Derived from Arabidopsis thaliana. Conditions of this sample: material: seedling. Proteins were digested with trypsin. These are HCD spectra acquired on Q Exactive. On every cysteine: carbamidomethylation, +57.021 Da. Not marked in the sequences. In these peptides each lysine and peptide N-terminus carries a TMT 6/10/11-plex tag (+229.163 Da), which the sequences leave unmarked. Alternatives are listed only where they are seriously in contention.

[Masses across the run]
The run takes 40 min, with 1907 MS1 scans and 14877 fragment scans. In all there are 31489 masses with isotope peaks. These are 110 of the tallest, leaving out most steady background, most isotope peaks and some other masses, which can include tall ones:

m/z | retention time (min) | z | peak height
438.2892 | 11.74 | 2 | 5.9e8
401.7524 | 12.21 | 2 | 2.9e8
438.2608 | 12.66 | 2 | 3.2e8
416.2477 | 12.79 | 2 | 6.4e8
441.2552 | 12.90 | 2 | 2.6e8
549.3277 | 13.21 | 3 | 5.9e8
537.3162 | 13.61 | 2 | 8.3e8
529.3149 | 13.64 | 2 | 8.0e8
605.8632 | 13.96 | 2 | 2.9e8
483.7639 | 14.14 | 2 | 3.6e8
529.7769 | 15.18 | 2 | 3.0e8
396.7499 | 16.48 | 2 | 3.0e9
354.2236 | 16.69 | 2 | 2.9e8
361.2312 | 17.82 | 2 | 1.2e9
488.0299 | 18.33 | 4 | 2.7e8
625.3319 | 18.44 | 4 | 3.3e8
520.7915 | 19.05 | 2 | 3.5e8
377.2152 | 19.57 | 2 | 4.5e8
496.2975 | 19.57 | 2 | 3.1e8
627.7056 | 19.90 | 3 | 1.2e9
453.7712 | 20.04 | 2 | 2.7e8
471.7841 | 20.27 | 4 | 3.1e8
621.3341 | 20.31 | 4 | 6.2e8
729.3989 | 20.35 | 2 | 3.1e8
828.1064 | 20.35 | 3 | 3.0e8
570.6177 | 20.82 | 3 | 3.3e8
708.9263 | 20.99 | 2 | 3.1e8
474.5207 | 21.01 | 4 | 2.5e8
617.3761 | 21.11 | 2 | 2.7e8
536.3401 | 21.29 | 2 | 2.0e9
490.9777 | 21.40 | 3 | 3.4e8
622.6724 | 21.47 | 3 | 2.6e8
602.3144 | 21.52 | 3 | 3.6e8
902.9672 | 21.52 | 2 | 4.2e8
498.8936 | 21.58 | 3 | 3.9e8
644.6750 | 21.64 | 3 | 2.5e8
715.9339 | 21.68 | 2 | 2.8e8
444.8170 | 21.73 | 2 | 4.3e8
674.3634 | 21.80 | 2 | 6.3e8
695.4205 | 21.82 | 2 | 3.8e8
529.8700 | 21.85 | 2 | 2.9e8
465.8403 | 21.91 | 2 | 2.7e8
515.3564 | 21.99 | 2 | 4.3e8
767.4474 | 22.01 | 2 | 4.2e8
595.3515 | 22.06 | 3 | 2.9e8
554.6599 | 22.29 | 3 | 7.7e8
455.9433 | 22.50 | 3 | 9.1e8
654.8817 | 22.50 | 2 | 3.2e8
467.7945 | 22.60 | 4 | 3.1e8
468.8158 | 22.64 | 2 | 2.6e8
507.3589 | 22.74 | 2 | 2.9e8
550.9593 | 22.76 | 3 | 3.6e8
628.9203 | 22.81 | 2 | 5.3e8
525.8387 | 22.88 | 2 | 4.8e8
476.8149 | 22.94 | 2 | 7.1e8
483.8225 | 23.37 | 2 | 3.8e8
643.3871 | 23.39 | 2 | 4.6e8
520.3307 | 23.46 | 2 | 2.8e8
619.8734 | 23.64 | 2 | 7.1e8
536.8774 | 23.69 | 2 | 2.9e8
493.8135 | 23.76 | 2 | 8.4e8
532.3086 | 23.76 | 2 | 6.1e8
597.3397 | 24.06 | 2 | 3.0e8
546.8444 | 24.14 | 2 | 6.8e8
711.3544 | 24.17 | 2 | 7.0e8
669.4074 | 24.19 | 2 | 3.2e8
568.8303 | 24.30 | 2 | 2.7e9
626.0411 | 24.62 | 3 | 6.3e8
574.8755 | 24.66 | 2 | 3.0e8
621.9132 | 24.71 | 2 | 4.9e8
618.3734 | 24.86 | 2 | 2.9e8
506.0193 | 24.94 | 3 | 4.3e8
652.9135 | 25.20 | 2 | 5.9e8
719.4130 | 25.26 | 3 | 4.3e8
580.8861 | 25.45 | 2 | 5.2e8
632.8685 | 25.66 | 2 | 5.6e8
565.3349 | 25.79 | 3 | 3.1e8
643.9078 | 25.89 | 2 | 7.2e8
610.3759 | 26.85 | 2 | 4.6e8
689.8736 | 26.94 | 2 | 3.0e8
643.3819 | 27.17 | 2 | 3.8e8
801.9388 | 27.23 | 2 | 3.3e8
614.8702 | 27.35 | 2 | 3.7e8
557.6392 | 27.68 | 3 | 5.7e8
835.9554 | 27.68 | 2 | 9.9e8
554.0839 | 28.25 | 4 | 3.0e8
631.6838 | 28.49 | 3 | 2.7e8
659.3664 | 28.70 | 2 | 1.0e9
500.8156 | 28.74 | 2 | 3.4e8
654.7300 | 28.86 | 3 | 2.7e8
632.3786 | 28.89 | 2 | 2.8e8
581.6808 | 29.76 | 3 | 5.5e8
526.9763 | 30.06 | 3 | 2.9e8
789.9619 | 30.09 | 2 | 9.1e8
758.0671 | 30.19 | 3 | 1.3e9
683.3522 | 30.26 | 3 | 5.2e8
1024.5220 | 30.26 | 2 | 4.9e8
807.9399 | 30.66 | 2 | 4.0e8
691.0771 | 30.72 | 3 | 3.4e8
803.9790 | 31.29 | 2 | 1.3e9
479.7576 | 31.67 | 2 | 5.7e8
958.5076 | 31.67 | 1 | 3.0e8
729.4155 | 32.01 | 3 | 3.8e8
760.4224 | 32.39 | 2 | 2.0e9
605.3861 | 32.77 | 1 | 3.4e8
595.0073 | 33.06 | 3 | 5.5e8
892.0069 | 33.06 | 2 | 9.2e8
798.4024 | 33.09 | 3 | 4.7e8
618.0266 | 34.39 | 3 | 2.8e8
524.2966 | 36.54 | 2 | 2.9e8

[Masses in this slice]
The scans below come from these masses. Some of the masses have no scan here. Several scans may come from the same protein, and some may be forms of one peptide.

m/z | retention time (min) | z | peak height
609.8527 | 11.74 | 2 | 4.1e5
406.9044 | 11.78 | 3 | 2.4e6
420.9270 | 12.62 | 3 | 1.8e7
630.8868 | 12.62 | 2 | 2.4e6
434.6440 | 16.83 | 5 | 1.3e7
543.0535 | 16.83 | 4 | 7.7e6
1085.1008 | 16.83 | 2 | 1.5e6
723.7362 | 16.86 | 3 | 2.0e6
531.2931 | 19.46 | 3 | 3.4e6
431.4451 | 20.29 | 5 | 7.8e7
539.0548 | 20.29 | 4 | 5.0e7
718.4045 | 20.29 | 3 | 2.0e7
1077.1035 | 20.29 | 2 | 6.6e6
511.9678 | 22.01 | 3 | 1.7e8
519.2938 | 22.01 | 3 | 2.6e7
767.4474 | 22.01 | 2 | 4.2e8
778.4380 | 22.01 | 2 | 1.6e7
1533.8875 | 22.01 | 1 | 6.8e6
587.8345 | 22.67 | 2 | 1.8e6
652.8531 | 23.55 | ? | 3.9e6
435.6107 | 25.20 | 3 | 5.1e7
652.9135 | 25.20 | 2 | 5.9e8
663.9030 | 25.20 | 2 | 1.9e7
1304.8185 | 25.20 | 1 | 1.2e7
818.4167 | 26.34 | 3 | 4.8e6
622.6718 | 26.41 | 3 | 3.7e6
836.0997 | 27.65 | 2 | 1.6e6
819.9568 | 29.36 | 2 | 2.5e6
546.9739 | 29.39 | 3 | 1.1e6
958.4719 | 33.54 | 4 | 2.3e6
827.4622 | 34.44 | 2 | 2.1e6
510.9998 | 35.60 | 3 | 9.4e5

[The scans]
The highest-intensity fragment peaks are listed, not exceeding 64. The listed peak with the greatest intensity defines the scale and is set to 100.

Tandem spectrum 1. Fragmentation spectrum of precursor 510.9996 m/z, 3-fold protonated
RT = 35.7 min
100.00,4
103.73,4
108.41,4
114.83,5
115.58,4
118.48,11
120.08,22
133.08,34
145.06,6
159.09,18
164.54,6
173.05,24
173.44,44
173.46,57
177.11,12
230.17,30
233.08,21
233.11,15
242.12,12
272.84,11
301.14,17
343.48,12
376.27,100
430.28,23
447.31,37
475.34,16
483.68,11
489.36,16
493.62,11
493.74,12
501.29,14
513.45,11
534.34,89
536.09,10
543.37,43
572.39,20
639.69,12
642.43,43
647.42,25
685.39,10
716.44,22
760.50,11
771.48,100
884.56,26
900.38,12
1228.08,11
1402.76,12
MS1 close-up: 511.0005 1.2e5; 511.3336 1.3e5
Best hit: SLLVELISAK
Match probability: 99%
Alternative assignments: none
Ions assigned: 771.48 b5, 376.27 y1, 534.34 y3, 543.37 b3, 642.43 b4, 447.31 y2, 230.17 tag ion, 884.56 b6, 647.42 y4, 430.28 b2, 760.50 y5

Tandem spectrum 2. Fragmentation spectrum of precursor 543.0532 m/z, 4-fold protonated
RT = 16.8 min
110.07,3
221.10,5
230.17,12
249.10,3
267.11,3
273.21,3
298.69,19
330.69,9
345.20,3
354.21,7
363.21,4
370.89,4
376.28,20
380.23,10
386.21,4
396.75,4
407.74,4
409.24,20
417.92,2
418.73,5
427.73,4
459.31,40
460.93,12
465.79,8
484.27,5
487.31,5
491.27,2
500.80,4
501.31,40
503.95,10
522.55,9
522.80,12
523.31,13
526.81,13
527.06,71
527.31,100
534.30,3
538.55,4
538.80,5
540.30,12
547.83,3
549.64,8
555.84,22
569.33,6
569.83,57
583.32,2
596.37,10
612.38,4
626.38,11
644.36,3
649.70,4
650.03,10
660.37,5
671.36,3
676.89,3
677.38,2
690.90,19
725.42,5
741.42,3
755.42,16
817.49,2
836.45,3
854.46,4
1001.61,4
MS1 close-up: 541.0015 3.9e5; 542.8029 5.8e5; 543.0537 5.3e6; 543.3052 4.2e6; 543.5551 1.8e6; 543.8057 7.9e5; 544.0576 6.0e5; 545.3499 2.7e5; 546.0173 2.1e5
Best hit: DKDLAHIEEHM(+15.99)K
Match probability: 99%
Alternative assignments: none
Ions assigned: 527.31 precursor-CH4SO++++ isotope, 527.06 precursor-CH4SO++++, 569.83 b6++, 459.31 y2-CH4SO, 501.31 b5++, 376.28 y1, 409.24 b3++, 690.90 b8++, 298.69 y3-CH4SO++, 755.42 b9++, 523.31 y2, 460.93 b8+++, 230.17 tag ion, 626.38 b7++, 380.23 b6+++, 503.95 b9+++, 596.37 y3-CH4SO, 330.69 y3++, 549.64 b10+++, 465.79 b4++, 725.42 y4-CH4SO, 538.80 precursor-NH3++++, 660.37 y3, 1001.61 b5, 538.55 precursor-H2O++++, 854.46 y5-CH4SO, 386.21 y4-H2O++, 345.20 b1, 110.07 immonium H, 417.92 b7+++, 817.49 b3

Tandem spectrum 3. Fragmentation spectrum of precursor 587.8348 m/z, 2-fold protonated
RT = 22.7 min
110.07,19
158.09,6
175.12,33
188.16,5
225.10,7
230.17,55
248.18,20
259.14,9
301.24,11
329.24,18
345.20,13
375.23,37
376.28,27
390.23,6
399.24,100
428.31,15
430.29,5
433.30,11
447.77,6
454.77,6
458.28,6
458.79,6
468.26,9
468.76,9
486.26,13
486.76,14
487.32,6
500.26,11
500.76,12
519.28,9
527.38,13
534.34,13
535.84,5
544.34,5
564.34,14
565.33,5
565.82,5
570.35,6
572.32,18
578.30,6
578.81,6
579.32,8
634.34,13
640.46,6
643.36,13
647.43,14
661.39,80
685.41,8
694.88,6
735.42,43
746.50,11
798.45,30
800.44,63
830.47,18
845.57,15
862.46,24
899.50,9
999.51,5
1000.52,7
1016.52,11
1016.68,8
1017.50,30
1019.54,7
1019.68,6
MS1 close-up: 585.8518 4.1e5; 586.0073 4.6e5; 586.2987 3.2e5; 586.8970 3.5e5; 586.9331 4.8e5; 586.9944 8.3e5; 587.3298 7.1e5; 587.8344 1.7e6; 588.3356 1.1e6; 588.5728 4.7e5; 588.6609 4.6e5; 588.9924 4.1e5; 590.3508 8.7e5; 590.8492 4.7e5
Best hit: DLNLDVTR
Match probability: 99%
Alternative assignments: none
Ions assigned: 800.44 b5, 230.17 tag ion, 375.23 y3, 175.12 y1, 830.47 y7, 572.32 b3, 345.20 b1, 259.14 y2-NH3, 899.50 b6, 685.41 b4, 579.32 precursor-NH3++, 458.28 b2, 158.09 y1-NH3, 430.29 a2
Probable co-eluting peptide: VVVITGK/2 at m/z 587.40, with 376.28 y1, 428.31 b2, 433.30 y2, 527.38 b3, 534.34 y3, 640.46 b4, 647.43 y4, 845.57 y6

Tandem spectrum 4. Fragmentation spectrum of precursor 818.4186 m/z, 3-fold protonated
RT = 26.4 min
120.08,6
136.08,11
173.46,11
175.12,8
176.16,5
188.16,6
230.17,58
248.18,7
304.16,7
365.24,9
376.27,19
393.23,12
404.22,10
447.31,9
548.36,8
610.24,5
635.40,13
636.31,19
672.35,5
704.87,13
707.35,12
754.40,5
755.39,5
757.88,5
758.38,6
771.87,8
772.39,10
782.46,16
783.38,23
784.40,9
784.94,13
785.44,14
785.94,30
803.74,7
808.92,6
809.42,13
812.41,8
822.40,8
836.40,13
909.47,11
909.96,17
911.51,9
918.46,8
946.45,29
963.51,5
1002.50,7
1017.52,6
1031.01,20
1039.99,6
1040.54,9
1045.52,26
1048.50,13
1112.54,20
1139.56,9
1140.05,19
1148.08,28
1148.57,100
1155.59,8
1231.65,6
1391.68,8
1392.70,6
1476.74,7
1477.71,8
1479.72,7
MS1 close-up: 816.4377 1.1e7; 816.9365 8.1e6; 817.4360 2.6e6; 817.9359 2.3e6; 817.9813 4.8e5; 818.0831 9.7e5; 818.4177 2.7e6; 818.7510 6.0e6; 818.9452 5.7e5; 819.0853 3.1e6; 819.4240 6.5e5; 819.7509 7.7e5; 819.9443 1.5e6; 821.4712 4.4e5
Best hit: YGGEFYVPRDEEFSTAK
Match probability: 99%
Alternative assignments: none
Ions assigned: 230.17 tag ion, 946.45 b6, 1045.52 b7, 783.38 b5, 1031.01 y16++, 636.31 b4, 376.27 y1, 782.46 y5, 704.87 y10++, 635.40 y4, 836.40 b12++, 707.35 b10++, 393.23 b1, 909.47 y13++, 136.08 immonium Y, 365.24 a1, 911.51 y6, 447.31 y2, 1040.54 y7, 1155.59 y8, 812.41 precursor-H2O+++, 1391.68 y10-NH3, 548.36 y3, 918.46 a6, 771.87 b11++, 1002.50 y15++, 120.08 immonium F, 1017.52 a7, 755.39 a5, 754.40 y11++

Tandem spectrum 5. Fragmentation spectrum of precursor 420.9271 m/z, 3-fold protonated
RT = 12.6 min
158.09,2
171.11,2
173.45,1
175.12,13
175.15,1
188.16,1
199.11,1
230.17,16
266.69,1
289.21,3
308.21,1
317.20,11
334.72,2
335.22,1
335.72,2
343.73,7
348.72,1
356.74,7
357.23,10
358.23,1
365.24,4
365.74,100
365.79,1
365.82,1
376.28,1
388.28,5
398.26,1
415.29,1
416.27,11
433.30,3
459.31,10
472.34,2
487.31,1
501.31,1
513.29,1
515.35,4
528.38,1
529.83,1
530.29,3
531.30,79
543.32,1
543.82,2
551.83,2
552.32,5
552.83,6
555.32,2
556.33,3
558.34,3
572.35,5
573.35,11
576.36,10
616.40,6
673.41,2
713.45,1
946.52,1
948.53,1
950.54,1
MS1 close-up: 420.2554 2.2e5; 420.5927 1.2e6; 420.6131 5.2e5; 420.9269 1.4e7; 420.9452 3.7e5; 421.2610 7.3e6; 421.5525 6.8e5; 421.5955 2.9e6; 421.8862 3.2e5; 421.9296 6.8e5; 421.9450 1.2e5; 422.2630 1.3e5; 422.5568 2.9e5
Best hit: SVDPTKR
Match probability: 98%
Alternative assignments: none
Ions assigned: 365.74 y4++, 531.30 b3, 230.17 tag ion, 175.12 y1, 317.20 b1, 416.27 b2, 459.31 TK internal, 357.23 y4-NH3++, 356.74 y4-H2O++, 616.40 y3-NH3, 388.28 a2, 515.35 y2-NH3, 289.21 a1, 158.09 y1-NH3, 171.11 PT-CO internal, 266.69 y2++, 513.29 b3-H2O, 713.45 y4-NH3, 308.21 y3-H2O++, 398.26 b2-H2O, 199.11 PT internal

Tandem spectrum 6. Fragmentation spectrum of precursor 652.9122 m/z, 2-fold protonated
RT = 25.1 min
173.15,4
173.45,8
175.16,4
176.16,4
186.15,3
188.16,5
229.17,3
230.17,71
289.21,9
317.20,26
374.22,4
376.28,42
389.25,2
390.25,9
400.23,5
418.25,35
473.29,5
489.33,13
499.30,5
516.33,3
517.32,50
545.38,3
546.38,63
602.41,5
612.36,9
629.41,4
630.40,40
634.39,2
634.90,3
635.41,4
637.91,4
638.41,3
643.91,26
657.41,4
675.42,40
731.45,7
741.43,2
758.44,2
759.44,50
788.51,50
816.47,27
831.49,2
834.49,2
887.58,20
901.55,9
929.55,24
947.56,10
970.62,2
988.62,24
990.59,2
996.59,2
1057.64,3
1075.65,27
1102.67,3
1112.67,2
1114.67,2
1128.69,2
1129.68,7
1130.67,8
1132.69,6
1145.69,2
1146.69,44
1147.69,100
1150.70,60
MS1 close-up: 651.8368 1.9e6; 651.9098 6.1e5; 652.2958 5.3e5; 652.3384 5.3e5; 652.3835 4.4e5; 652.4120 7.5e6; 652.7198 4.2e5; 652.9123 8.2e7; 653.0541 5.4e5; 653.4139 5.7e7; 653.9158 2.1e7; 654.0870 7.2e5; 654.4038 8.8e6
Best hit: STVLEGLK
Match probability: 99%
Alternative assignments: none
Ions assigned: 230.17 tag ion, 546.38 y3, 517.32 b3, 788.51 y5, 759.44 b5, 376.28 y1, 630.40 b4, 675.42 y4, 418.25 b2, 816.47 b6, 317.20 b1, 643.91 precursor-H2O++, 929.55 b7, 988.62 y7, 887.58 y6, 489.33 a3, 289.21 a1, 390.25 a2, 901.55 a7, 731.45 a5, 602.41 a4, 499.30 b3-H2O, 657.41 y4-H2O, 741.43 b5-H2O, 970.62 y7-H2O

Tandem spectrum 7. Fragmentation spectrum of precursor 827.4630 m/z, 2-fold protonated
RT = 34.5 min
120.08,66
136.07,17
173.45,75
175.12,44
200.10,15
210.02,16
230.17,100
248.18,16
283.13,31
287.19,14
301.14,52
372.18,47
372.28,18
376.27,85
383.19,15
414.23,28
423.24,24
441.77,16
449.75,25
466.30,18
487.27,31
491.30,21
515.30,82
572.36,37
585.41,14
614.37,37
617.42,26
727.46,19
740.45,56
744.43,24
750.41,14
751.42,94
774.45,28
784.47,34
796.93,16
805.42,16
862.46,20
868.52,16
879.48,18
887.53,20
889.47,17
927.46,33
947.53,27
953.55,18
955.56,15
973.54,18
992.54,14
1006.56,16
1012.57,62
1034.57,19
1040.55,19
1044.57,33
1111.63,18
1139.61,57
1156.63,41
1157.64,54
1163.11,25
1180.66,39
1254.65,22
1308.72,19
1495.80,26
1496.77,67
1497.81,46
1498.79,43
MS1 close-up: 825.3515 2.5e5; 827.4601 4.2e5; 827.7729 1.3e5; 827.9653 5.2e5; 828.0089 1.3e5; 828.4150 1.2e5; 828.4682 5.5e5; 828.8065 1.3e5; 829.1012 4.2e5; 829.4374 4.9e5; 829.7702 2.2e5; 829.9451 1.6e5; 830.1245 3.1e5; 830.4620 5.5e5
Best hit: GIDVLGYSLNAFR
Match probability: 99%
Alternative assignments: none
Ions assigned: 230.17 tag ion, 515.30 b3, 120.08 immonium F, 1139.61 y10, 175.12 y1, 614.37 b4, 784.47 b6, 927.46 y8, 947.53 b7, 1254.65 y11, 727.46 b5, 1040.55 y9, 1034.57 b8, 372.28 a2, 136.07 immonium Y, 287.19 b1

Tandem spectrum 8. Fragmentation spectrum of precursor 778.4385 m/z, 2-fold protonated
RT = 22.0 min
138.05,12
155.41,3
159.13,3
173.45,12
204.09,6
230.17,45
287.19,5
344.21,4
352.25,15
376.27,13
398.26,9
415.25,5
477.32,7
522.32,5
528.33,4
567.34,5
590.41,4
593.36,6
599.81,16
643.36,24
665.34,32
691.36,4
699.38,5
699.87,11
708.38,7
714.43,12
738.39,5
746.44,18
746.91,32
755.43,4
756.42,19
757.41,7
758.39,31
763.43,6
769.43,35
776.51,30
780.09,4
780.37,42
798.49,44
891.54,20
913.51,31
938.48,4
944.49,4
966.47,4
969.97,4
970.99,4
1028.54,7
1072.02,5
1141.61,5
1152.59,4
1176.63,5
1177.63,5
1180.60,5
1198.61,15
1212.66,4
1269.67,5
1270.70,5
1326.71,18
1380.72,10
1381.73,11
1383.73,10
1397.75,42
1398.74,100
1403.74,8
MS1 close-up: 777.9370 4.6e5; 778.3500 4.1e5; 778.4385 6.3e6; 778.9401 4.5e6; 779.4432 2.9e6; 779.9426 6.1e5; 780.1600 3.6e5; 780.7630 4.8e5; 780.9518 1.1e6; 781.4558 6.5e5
Best hit: GGAIDDSVITK with a sodium ion in place of a proton (+21.982 Da) (unlocalised)
Match probability: 90%
Alternative assignments: none
Ions assigned: 230.17 tag ion, 780.37 b6, 769.43 precursor-H2O++, 913.51 y6, 776.51 y5, 643.36 b5, 376.27 y1, 477.32 y2, 1028.54 y7, 1180.60 b10, 415.25 b3, 287.19 b1, 1269.67 y10, 1141.61 y8, 1212.66 y9, 528.33 b4, 966.47 b8, 344.21 b2, 590.41 y3

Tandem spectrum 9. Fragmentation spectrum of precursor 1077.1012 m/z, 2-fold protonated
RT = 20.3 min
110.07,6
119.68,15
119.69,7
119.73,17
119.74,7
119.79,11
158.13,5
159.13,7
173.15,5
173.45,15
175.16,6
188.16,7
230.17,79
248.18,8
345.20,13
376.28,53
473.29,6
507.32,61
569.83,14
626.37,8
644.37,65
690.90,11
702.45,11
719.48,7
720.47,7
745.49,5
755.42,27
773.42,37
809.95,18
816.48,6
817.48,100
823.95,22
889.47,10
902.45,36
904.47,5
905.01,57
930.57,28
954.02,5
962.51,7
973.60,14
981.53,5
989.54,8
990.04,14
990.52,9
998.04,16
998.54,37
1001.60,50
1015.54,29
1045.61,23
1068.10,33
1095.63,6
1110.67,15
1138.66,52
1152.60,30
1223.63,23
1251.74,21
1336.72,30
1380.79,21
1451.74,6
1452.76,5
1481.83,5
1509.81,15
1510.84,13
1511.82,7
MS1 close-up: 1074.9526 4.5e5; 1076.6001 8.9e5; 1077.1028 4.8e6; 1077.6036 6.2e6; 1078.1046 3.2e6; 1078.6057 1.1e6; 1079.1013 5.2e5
Compared with scan 2, this peptide measures about 16.00 Da lighter. Recurring here: that scan's b1, b3, b5, b6++, b7++, b8++, b9++ and y1. Shifted by that mass: that scan's y2 to 507.32, y3 to 644.37.
Best hit: DKDLAHIEEHMK
Match probability: 99%
Alternative assignments: none
Ions assigned: 817.48 b3, 230.17 tag ion, 644.37 y3, 507.32 y2, 905.01 y11++, 376.28 y1, 1138.66 b6, 1001.60 b5, 773.42 y4, 1068.10 precursor-H2O++, 1336.72 y9, 1152.60 y7, 1015.54 y6, 930.57 b4, 755.42 b9++, 1223.63 y8, 823.95 b10++, 1380.79 b8, 1251.74 b7, 1110.67 a6, 569.83 b6++, 973.60 a5, 345.20 b1, 702.45 b2, 690.90 b8++, 889.47 b11++, 626.37 b7++, 1451.74 y10, 473.29 KD internal, 110.07 immonium H

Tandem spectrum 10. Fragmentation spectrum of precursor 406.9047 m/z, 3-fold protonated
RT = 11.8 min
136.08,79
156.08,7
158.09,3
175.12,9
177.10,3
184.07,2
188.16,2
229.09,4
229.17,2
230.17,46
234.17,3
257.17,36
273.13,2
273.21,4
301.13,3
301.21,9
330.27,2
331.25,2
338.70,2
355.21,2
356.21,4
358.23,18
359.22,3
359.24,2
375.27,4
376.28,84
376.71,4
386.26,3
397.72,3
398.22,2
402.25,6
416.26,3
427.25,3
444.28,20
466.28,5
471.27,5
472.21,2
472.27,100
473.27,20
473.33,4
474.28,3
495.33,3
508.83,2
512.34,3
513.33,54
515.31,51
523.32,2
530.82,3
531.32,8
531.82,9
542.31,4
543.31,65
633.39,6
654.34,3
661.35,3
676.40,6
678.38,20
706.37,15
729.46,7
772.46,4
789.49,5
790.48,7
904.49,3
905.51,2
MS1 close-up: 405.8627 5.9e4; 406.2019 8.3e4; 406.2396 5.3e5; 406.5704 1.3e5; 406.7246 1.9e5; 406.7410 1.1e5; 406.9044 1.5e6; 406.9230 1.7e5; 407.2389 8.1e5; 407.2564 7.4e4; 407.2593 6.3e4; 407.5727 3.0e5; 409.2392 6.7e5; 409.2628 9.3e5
Best hit: AGNAYHK
Match probability: 99%
Alternative assignments: none
Ions assigned: 472.27 b3, 376.28 y1, 136.08 immonium Y, 543.31 b4, 513.33 y2, 515.31 a4, 230.17 tag ion, 257.17 y2++, 678.38 a5, 444.28 a3, 358.23 b2, 706.37 b5, 301.21 b1, 676.40 y3, 273.21 a1, 495.33 y2-H2O, 301.13 YH internal, 273.13 YH-CO internal, 338.70 y3++

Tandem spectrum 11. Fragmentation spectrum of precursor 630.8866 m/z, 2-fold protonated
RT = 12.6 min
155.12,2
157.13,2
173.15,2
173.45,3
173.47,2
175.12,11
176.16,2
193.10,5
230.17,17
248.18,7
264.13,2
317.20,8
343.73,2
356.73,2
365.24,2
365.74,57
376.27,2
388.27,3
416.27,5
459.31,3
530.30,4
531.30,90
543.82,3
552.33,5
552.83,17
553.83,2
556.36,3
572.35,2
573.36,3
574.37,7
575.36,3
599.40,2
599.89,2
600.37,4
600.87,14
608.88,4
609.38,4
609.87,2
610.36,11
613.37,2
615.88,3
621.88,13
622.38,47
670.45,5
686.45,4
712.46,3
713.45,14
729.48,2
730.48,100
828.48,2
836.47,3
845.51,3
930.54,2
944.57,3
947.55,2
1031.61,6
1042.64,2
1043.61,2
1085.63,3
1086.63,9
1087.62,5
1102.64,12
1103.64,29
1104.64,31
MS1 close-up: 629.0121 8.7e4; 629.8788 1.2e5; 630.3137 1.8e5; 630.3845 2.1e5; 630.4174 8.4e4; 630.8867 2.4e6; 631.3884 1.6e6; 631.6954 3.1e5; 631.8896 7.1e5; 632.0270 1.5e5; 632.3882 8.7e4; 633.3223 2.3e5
The same neutral mass as scan 5, in a different charge state and at about the same time. Shared peaks include that scan's b1, b2, b3, y1 and y4++.
Best hit: SVDPTKR
Match probability: 70%
Alternative assignments: none
Ions assigned: 730.48 y4, 531.30 b3, 365.74 y4++, 622.38 precursor-NH3++, 230.17 tag ion, 713.45 y4-NH3, 621.88 precursor-H2O++, 175.12 y1, 317.20 b1, 416.27 b2, 944.57 y6, 845.51 y5, 712.46 y4-H2O, 459.31 TK internal, 388.27 a2, 828.48 y5-NH3, 356.73 y4-H2O++

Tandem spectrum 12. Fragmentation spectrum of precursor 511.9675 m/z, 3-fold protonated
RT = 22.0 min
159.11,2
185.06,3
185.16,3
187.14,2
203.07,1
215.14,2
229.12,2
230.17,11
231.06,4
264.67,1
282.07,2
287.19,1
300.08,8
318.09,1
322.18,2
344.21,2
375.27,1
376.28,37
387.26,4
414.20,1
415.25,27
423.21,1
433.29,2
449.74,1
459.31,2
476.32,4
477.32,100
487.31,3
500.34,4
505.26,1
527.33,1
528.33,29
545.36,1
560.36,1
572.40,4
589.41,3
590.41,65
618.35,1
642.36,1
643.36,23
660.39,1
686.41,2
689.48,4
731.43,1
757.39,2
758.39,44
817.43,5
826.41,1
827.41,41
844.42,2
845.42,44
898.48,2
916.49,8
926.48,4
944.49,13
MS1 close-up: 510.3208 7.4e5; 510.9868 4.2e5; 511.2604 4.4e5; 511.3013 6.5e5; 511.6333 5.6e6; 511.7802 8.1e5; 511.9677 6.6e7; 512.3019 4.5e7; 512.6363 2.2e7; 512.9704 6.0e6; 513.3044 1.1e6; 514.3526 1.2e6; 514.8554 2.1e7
Against scan 8, the neutral mass is about 21.98 Da lighter. Shared peaks include that scan's b1, b2, b3, b4, b5, y1, y2 and y3. Shifted by that mass: scan 8's b6 to 758.39, b8 to 944.49.
Best hit: GGAIDDSVITK
Match probability: 99%
Alternative assignments: none
Ions assigned: 477.32 y2, 590.41 y3, 845.42 b7, 758.39 b6, 827.41 b7-H2O, 376.28 y1, 528.33 b4, 415.25 b3, 643.36 b5, 944.49 b8, 230.17 tag ion, 300.08 DDS-H2O internal, 916.49 a8, 817.43 a7, 500.34 a4, 231.06 DD internal, 387.26 a3, 689.48 y4, 572.40 y3-H2O, 926.48 b8-H2O, 185.06 DS-H2O internal, 215.14 IT internal, 459.31 y2-H2O, 344.21 b2, 187.14 IT-CO internal, 229.12 ID internal, 203.07 DS internal, 287.19 b1, 318.09 DDS internal

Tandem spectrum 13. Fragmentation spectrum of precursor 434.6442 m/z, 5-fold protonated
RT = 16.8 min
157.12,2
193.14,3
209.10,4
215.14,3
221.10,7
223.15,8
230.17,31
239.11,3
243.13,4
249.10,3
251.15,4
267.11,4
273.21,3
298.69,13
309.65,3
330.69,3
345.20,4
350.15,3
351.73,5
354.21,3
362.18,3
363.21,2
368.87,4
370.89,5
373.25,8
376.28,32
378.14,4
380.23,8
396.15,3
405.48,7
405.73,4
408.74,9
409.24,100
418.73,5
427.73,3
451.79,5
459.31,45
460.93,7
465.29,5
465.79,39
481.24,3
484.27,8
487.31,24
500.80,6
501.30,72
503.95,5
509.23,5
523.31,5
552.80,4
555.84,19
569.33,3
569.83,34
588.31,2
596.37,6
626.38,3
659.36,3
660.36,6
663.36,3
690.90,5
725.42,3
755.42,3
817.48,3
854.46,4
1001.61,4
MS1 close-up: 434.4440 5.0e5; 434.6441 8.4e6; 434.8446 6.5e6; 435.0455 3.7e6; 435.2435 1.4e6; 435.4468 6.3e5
Same neutral mass as scan 2, in a different charge state and at about the same time. The peaks in common include that scan's b7++, b8++, b8+++, b9++, b9+++, y1, y2 and y3++.
Best hit: DKDLAHIEEHM(+15.99)K
Match probability: 99%
Alternative assignments: none
Ions assigned: 409.24 b3++, 501.30 b5++, 459.31 y2-CH4SO, 465.79 b4++, 569.83 b6++, 376.28 y1, 230.17 tag ion, 298.69 y3-CH4SO++, 380.23 b6+++, 223.15 HI-CO internal, 460.93 b8+++, 596.37 y3-CH4SO, 503.95 b9+++, 351.73 b2++, 690.90 b8++, 509.23 HIEE internal, 523.31 y2, 251.15 HI internal, 1001.61 b5, 378.14 EEH-H2O internal, 243.13 IE internal, 854.46 y5-CH4SO, 345.20 b1, 267.11 EH internal, 209.10 AH internal, 626.38 b7++, 249.10 EH-H2O internal, 817.48 b3, 755.42 b9++, 215.14 IE-CO internal, 725.42 y4-CH4SO, 239.11 EH-CO internal, 330.69 y3++, 396.15 EEH internal

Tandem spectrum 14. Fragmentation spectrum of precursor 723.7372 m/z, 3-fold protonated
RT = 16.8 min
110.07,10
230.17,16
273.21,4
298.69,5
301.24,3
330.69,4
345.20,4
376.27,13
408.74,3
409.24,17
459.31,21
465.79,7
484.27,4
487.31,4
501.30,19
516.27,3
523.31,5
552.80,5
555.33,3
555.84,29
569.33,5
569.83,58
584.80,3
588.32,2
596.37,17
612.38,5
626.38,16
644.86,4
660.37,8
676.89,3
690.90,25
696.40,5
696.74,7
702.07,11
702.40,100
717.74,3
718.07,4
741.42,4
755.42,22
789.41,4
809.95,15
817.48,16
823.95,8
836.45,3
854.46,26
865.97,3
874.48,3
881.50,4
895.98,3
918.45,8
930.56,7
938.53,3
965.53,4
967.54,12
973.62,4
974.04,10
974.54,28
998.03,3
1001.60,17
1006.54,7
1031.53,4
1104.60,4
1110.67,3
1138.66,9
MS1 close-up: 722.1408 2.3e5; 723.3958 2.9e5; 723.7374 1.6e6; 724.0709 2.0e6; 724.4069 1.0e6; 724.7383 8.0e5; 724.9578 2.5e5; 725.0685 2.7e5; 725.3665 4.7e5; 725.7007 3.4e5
Same neutral mass as scan 13, in a different charge state and at about the same time. The peaks in common include scan 13's b5++, b6++, b7++, b8++, b9++, y1, y2 and y3++.
Best hit: DKDLAHIEEHM(+15.99)K
Match probability: 99%
Alternative assignments: none
Ions assigned: 702.40 precursor-CH4SO+++, 569.83 b6++, 854.46 y5-CH4SO, 690.90 b8++, 755.42 b9++, 459.31 y2-CH4SO, 501.30 b5++, 1001.60 b5, 596.37 y3-CH4SO, 409.24 b3++, 626.38 b7++, 817.48 b3, 230.17 tag ion, 376.27 y1, 967.54 y6-CH4SO, 110.07 immonium H, 1138.66 b6, 918.45 y5, 823.95 b10++, 660.37 y3, 930.56 b4, 465.79 b4++, 523.31 y2, 552.80 y7-CH4SO++, 298.69 y3-CH4SO++, 789.41 y4, 345.20 b1, 330.69 y3++, 484.27 y6-CH4SO++, 1031.53 y6, 718.07 precursor-H2O+++ isotope, 1104.60 y7-CH4SO, 1110.67 a6, 584.80 y7++, 516.27 y6++, 717.74 precursor-H2O+++

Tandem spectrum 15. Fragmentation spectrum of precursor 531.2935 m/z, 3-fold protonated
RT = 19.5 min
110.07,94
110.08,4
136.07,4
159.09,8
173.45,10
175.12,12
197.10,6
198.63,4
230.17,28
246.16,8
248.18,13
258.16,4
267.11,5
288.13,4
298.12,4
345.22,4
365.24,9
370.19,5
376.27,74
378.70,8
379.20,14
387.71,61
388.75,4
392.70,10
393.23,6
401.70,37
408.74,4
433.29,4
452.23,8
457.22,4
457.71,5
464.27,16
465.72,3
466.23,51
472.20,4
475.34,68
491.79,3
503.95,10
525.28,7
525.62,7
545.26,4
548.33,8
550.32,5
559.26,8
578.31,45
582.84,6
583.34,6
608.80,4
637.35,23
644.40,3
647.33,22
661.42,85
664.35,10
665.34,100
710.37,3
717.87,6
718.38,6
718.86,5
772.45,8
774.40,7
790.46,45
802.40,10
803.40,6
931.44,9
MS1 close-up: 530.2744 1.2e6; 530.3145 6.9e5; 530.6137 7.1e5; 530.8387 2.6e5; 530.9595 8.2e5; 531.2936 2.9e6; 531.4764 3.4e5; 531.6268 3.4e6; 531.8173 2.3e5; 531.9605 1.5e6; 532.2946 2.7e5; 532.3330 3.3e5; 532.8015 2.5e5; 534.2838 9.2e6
Best hit: YANSHEWVK
Match probability: 99%
Alternative assignments: none
Ions assigned: 665.34 b4, 110.07 immonium H, 661.42 y3, 376.27 y1, 475.34 y2, 466.23 b6++, 790.46 y4, 578.31 b3, 401.70 b5++, 230.17 tag ion, 637.35 a4, 647.33 b4-H2O, 464.27 b2, 392.70 b5-H2O++, 802.40 b5, 365.24 a1, 931.44 b6, 159.09 immonium W, 772.45 y4-H2O, 559.26 b7++, 774.40 a5, 525.62 precursor-NH3+++, 525.28 precursor-H2O+++, 393.23 b1, 267.11 HE internal, 550.32 a3, 457.71 b6-NH3++, 136.07 immonium Y, 608.80 b8++, 457.22 b6-H2O++, 644.40 y3-NH3

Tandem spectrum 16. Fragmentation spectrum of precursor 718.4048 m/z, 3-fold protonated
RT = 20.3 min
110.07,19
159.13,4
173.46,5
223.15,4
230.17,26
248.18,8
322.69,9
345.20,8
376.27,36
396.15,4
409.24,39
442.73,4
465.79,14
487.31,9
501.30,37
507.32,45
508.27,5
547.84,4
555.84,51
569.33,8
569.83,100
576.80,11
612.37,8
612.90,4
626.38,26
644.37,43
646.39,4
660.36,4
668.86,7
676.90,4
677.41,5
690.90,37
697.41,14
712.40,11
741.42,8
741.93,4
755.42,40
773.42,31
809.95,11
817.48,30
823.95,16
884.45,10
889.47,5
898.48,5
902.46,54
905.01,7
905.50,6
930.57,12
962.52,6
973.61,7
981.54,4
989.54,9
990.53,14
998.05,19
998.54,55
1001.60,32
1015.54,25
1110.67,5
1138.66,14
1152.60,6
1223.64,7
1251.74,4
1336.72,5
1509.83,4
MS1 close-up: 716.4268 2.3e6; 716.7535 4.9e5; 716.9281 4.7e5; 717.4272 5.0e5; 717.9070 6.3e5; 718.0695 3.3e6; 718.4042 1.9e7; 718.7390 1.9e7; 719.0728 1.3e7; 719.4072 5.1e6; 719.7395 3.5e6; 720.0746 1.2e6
Same neutral mass as scan 9, at another charge and at about the same time. Shared peaks include that scan's y2, y3, y4, y6, y7, y8, y9 and y11++.
Best hit: DKDLAHIEEHMK
Match probability: 99%
Alternative assignments: none
Ions assigned: 569.83 b6++, 902.46 y5, 507.32 y2, 644.37 y3, 755.42 b9++, 409.24 b3++, 501.30 b5++, 690.90 b8++, 376.27 y1, 1001.60 b5, 773.42 y4, 817.48 b3, 230.17 tag ion, 626.38 b7++, 1015.54 y6, 110.07 immonium H, 823.95 b10++, 465.79 b4++, 1138.66 b6, 930.57 b4, 712.40 precursor-H2O+++, 576.80 y7++, 884.45 y5-H2O, 322.69 y3++, 345.20 b1, 668.86 y9++, 973.61 a5, 905.01 y11++, 1223.64 y8, 1152.60 y7, 889.47 b11++, 1110.67 a6, 1336.72 y9, 508.27 y6++, 1251.74 b7, 1509.83 b9, 442.73 y5-H2O++, 396.15 EEH internal

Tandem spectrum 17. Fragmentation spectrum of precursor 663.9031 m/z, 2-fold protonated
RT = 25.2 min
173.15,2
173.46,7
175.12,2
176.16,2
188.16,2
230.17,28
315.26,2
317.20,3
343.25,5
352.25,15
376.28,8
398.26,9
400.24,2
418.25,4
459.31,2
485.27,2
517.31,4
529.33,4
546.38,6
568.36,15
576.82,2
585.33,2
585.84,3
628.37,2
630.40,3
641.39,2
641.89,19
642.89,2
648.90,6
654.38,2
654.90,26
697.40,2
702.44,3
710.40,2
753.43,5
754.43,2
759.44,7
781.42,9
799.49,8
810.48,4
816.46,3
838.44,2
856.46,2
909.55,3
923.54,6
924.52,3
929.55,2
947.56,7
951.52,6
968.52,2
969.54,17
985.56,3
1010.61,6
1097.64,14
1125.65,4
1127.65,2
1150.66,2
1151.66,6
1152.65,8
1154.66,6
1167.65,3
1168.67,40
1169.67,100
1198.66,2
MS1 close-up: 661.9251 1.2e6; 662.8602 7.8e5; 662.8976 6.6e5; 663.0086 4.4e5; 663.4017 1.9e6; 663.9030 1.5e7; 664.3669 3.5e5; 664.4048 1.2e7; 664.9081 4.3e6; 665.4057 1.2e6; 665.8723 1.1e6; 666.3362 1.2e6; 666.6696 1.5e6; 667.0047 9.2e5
Compared with scan 6, the neutral mass is about 21.98 Da heavier. Shared peaks include that scan's b1, b2, b3, b4 and y1. Moved by the same mass: that scan's b5 to 781.42, b6 to 838.44, b7 to 951.52, y4 to 697.40, y5 to 810.48.
Best hit: STVLEGLK and a sodium ion in place of a proton (+21.982 Da), position not fixed by the fragments
Match probability: 75%
Alternative assignments: none
Ions assigned: 230.17 tag ion, 654.90 precursor-H2O++, 781.42 b5, 376.28 y1, 1010.61 y7, 951.52 b7, 517.31 b3, 810.48 y5, 418.25 b2, 630.40 b4, 909.55 y6, 317.20 b1, 838.44 b6, 697.40 y4

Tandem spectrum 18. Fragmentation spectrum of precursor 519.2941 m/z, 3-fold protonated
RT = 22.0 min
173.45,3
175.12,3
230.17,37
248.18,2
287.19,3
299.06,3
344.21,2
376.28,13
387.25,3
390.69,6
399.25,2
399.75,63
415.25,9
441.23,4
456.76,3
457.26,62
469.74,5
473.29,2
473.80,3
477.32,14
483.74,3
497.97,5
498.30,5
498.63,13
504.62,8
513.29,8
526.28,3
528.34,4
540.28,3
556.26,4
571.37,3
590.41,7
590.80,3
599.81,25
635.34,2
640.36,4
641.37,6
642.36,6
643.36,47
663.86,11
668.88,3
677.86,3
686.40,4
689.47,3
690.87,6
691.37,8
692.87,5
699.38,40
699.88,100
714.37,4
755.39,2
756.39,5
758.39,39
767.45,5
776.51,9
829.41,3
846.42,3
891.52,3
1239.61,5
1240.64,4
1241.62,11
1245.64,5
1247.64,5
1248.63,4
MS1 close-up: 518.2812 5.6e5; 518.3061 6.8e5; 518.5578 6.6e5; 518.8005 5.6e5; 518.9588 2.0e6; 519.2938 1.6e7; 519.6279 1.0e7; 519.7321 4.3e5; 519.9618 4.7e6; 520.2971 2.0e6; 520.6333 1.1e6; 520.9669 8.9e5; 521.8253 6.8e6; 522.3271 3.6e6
Same neutral mass as scan 8, in a different charge state and at about the same time. Recurring here: that scan's b2, b3, b4, b5, y1, y2, y3 and y5.
Best hit: GGAIDDSVITK + a sodium ion in place of a proton (+21.982 Da) (site open)
Match probability: 90%
Alternative assignments: none
Ions assigned: 457.26 y6++, 643.36 b5, 230.17 tag ion, 477.32 y2, 376.28 y1, 415.25 b3, 776.51 y5, 513.29 precursor-H2O+++, 590.41 y3, 528.34 b4, 387.25 a3, 689.47 y4, 287.19 b1, 344.21 b2, 635.34 y10++

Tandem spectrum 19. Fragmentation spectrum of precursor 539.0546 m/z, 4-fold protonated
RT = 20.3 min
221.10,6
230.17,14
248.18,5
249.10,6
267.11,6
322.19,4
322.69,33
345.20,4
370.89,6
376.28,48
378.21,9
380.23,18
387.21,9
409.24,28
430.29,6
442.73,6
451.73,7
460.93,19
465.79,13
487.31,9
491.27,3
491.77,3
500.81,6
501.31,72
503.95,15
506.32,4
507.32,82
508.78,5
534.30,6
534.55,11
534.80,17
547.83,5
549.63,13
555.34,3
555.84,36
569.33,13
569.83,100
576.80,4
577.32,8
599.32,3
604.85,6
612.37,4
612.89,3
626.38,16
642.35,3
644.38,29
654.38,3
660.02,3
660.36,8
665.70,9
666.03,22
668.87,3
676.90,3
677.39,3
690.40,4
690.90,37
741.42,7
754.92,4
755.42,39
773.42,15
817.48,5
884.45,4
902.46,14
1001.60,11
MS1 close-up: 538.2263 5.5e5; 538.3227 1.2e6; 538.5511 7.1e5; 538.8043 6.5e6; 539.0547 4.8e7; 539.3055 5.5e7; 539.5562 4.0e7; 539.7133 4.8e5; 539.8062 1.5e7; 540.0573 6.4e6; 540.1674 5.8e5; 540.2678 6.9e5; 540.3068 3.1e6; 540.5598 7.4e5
Same neutral mass as scan 9, at another charge and at about the same time. Shared peaks include that scan's b6++, b7++, b8++, b9++, y1, y2, y3 and y4.
Best hit: DKDLAHIEEHMK
Match probability: 99%
Alternative assignments: none
Ions assigned: 569.83 b6++, 507.32 y2, 501.31 b5++, 376.28 y1, 755.42 b9++, 690.90 b8++, 322.69 y3++, 644.38 y3, 409.24 b3++, 460.93 b8+++, 380.23 b6+++, 534.80 precursor-NH3++++, 626.38 b7++, 503.95 b9+++, 773.42 y4, 902.46 y5, 230.17 tag ion, 549.63 b10+++, 465.79 b4++, 534.55 precursor-H2O++++, 1001.60 b5, 378.21 y4-H2O++, 387.21 y4++, 660.36 y9-NH3++, 451.73 y5++, 442.73 y5-H2O++, 249.10 EH-H2O internal, 267.11 EH internal, 817.48 b3, 345.20 b1, 884.45 y5-H2O, 322.19 LAH internal, 576.80 y7++, 668.87 y9++

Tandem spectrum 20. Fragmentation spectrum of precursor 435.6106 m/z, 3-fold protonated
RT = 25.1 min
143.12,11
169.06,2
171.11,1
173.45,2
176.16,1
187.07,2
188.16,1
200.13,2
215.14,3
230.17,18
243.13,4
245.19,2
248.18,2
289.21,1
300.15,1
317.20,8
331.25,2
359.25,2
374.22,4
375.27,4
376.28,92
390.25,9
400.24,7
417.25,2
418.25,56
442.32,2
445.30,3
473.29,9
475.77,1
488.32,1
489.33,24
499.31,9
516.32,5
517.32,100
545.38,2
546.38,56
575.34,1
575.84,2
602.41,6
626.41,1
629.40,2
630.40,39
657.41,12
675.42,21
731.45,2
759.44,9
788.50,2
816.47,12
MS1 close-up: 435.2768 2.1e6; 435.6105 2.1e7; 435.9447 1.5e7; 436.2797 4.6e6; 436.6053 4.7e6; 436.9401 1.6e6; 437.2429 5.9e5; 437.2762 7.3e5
The same neutral mass as scan 6, at another charge and at about the same time. Shared peaks include scan 6's b3, b4, b5, b6, y1, y3, y4 and y5.
Best hit: STVLEGLK
Match probability: 99%
Alternative assignments: none
Ions assigned: 517.32 b3, 376.28 y1, 418.25 b2, 546.38 y3, 630.40 b4, 489.33 a3, 675.42 y4, 230.17 tag ion, 657.41 y4-H2O, 816.47 b6, 143.12 GL-CO internal, 499.31 b3-H2O, 759.44 b5, 390.25 a2, 317.20 b1, 400.24 b2-H2O, 602.41 a4, 243.13 LE internal, 215.14 LE-CO internal, 788.50 y5, 731.45 a5, 169.06 EG-H2O internal, 359.25 y1-NH3, 245.19 y2++, 187.07 EG internal, 289.21 a1, 171.11 GL internal, 300.15 LEG internal

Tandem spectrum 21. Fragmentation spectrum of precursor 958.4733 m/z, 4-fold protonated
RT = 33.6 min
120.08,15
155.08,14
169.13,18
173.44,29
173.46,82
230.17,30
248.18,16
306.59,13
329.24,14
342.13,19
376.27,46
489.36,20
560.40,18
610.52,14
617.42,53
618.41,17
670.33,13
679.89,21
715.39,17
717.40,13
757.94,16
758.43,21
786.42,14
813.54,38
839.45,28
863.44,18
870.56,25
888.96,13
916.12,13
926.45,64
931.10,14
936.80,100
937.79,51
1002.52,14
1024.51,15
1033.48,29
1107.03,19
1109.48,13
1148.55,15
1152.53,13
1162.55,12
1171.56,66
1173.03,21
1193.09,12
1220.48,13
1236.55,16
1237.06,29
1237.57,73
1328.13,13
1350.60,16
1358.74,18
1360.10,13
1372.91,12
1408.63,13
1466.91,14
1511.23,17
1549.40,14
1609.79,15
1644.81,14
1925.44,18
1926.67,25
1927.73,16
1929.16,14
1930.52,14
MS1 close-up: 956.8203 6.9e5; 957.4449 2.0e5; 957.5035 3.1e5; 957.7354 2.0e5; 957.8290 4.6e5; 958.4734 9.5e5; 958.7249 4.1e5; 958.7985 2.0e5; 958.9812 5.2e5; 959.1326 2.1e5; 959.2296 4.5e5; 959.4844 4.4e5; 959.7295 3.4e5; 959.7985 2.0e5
Best hit: VWAEAPDEKYECEFEMPEDFGPVGAIK
Match probability: 90%
Alternative assignments: none
Ions assigned: 1237.57 b16++ isotope, 1171.56 b15++, 617.42 y4, 376.27 y1, 813.54 y6, 230.17 tag ion, 1237.06 b16++, 870.56 y7, 679.89 y11++, 489.36 y2, 1107.03 b14++, 342.13 PDE internal, 560.40 y3, 1358.74 y11, 715.39 b4, 120.08 immonium F, 1024.51 b13-H2O++, 329.24 b1, 888.96 b11++, 1162.55 b15-H2O++

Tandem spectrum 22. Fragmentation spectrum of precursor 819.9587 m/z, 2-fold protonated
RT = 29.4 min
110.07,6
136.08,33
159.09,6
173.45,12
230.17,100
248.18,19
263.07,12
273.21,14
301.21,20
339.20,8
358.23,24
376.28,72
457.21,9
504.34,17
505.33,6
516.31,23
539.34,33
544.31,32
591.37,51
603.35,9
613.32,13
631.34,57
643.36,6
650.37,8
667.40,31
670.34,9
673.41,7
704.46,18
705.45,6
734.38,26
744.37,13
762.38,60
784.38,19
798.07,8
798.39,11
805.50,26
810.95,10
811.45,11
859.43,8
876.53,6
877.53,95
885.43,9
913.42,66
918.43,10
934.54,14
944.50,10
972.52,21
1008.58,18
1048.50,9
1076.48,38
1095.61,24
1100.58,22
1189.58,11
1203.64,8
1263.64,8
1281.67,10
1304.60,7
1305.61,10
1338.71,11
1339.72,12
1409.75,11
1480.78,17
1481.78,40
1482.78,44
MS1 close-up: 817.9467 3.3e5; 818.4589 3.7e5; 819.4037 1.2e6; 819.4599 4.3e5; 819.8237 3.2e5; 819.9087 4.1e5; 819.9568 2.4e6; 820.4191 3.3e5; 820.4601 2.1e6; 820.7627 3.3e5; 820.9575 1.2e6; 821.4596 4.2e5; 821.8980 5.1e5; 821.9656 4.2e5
Best hit: AGWSMPIQYK
Match probability: 99%
Alternative assignments: none
Ions assigned: 230.17 tag ion, 877.53 y5, 376.28 y1, 762.38 b5, 631.34 b4, 539.34 y2, 136.08 immonium Y, 544.31 b3, 667.40 y3, 734.38 a5, 358.23 b2, 1095.61 y7, 516.31 a3, 1100.58 b8, 972.52 b7, 301.21 b1, 1008.58 y6, 273.21 a1, 744.37 b5-H2O, 1339.72 y9 isotope, 1338.71 y9, 811.45 precursor-NH3++, 810.95 precursor-H2O++, 603.35 a4, 1263.64 b9, 339.20 PIQ internal, 650.37 y3-NH3, 859.43 b6, 159.09 immonium W

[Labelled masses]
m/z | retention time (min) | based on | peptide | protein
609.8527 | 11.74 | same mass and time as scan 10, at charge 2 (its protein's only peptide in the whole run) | AGNAYHK | RPL8A (or a close relative) (rests on one peptide)
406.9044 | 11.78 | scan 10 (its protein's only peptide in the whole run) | AGNAYHK | RPL8A (or a close relative) (rests on one peptide)
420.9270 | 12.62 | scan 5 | SVDPTKR | LOX2
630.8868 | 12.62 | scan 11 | SVDPTKR (uncertain) | LOX2, if the peptide is right
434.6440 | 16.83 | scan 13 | DKDLAHIEEHM(+15.99)K | GDCST
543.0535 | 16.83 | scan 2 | DKDLAHIEEHM(+15.99)K | GDCST
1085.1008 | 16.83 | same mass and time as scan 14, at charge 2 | DKDLAHIEEHM(+15.99)K | GDCST
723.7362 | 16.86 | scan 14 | DKDLAHIEEHM(+15.99)K | GDCST
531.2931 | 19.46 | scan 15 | YANSHEWVK | GDH1 (or a close relative)
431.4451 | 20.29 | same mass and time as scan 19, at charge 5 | DKDLAHIEEHMK | GDCST
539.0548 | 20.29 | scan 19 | DKDLAHIEEHMK | GDCST
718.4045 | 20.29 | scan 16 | DKDLAHIEEHMK | GDCST
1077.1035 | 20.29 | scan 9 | DKDLAHIEEHMK | GDCST
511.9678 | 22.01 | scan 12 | GGAIDDSVITK | GDCST
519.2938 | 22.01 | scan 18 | GGAIDDSVITK, carrying a sodium ion in place of a proton (+21.982 Da) at an undetermined site | GDCST
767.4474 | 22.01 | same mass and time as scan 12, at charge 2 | GGAIDDSVITK | GDCST
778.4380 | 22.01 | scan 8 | GGAIDDSVITK + a sodium ion in place of a proton (+21.982 Da) (site open) | GDCST
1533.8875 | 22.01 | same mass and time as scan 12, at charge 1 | GGAIDDSVITK | GDCST
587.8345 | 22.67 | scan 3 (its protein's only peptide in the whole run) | DLNLDVTR | DGP3 (rests on one peptide)
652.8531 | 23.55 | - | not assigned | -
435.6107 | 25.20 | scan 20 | STVLEGLK | GDH1
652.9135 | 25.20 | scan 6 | STVLEGLK | GDH1
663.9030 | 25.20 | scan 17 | STVLEGLK + a sodium ion in place of a proton (+21.982 Da) (site open) (uncertain) | GDH1, if the peptide is right
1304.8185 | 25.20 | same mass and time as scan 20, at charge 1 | STVLEGLK | GDH1
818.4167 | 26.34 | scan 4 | YGGEFYVPRDEEFSTAK | LOX2
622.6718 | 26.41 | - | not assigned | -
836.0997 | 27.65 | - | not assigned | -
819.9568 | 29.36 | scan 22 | AGWSMPIQYK | GDCST
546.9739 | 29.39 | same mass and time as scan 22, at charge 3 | AGWSMPIQYK | GDCST
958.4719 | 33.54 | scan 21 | VWAEAPDEKYECEFEMPEDFGPVGAIK | LOX2
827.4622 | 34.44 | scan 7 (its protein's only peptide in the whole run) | GIDVLGYSLNAFR | GATA zinc finger protein (A0A5S9XKC1) (rests on one peptide)
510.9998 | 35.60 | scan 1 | SLLVELISAK | LOX2

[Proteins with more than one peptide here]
- Scans 1, 4, 5 and 21: 4 peptides of Lipoxygenase 2, chloroplastic (LOX2, P38418). These scans cover residues 105-114, 128-154, 189-195 and 291-307 of its 896 residues. Scan 11 may belong here too.
- Scans 2, 8, 9, 12, 13, 14, 16, 18, 19 and 22: 3 peptides of Aminomethyltransferase, mitochondrial (GDCST, O65396). These scans cover residues 56-65, 127-137 and 153-164 of its 408 residues.
- Scans 6, 15 and 20: 2 peptides of Glycine cleavage system H protein 1, mitochondrial (GDH1, P25855). These scans cover residues 35-51 of its 165 residues. 1 of the peptides could also come from a close relative. Scan 17 may belong here too.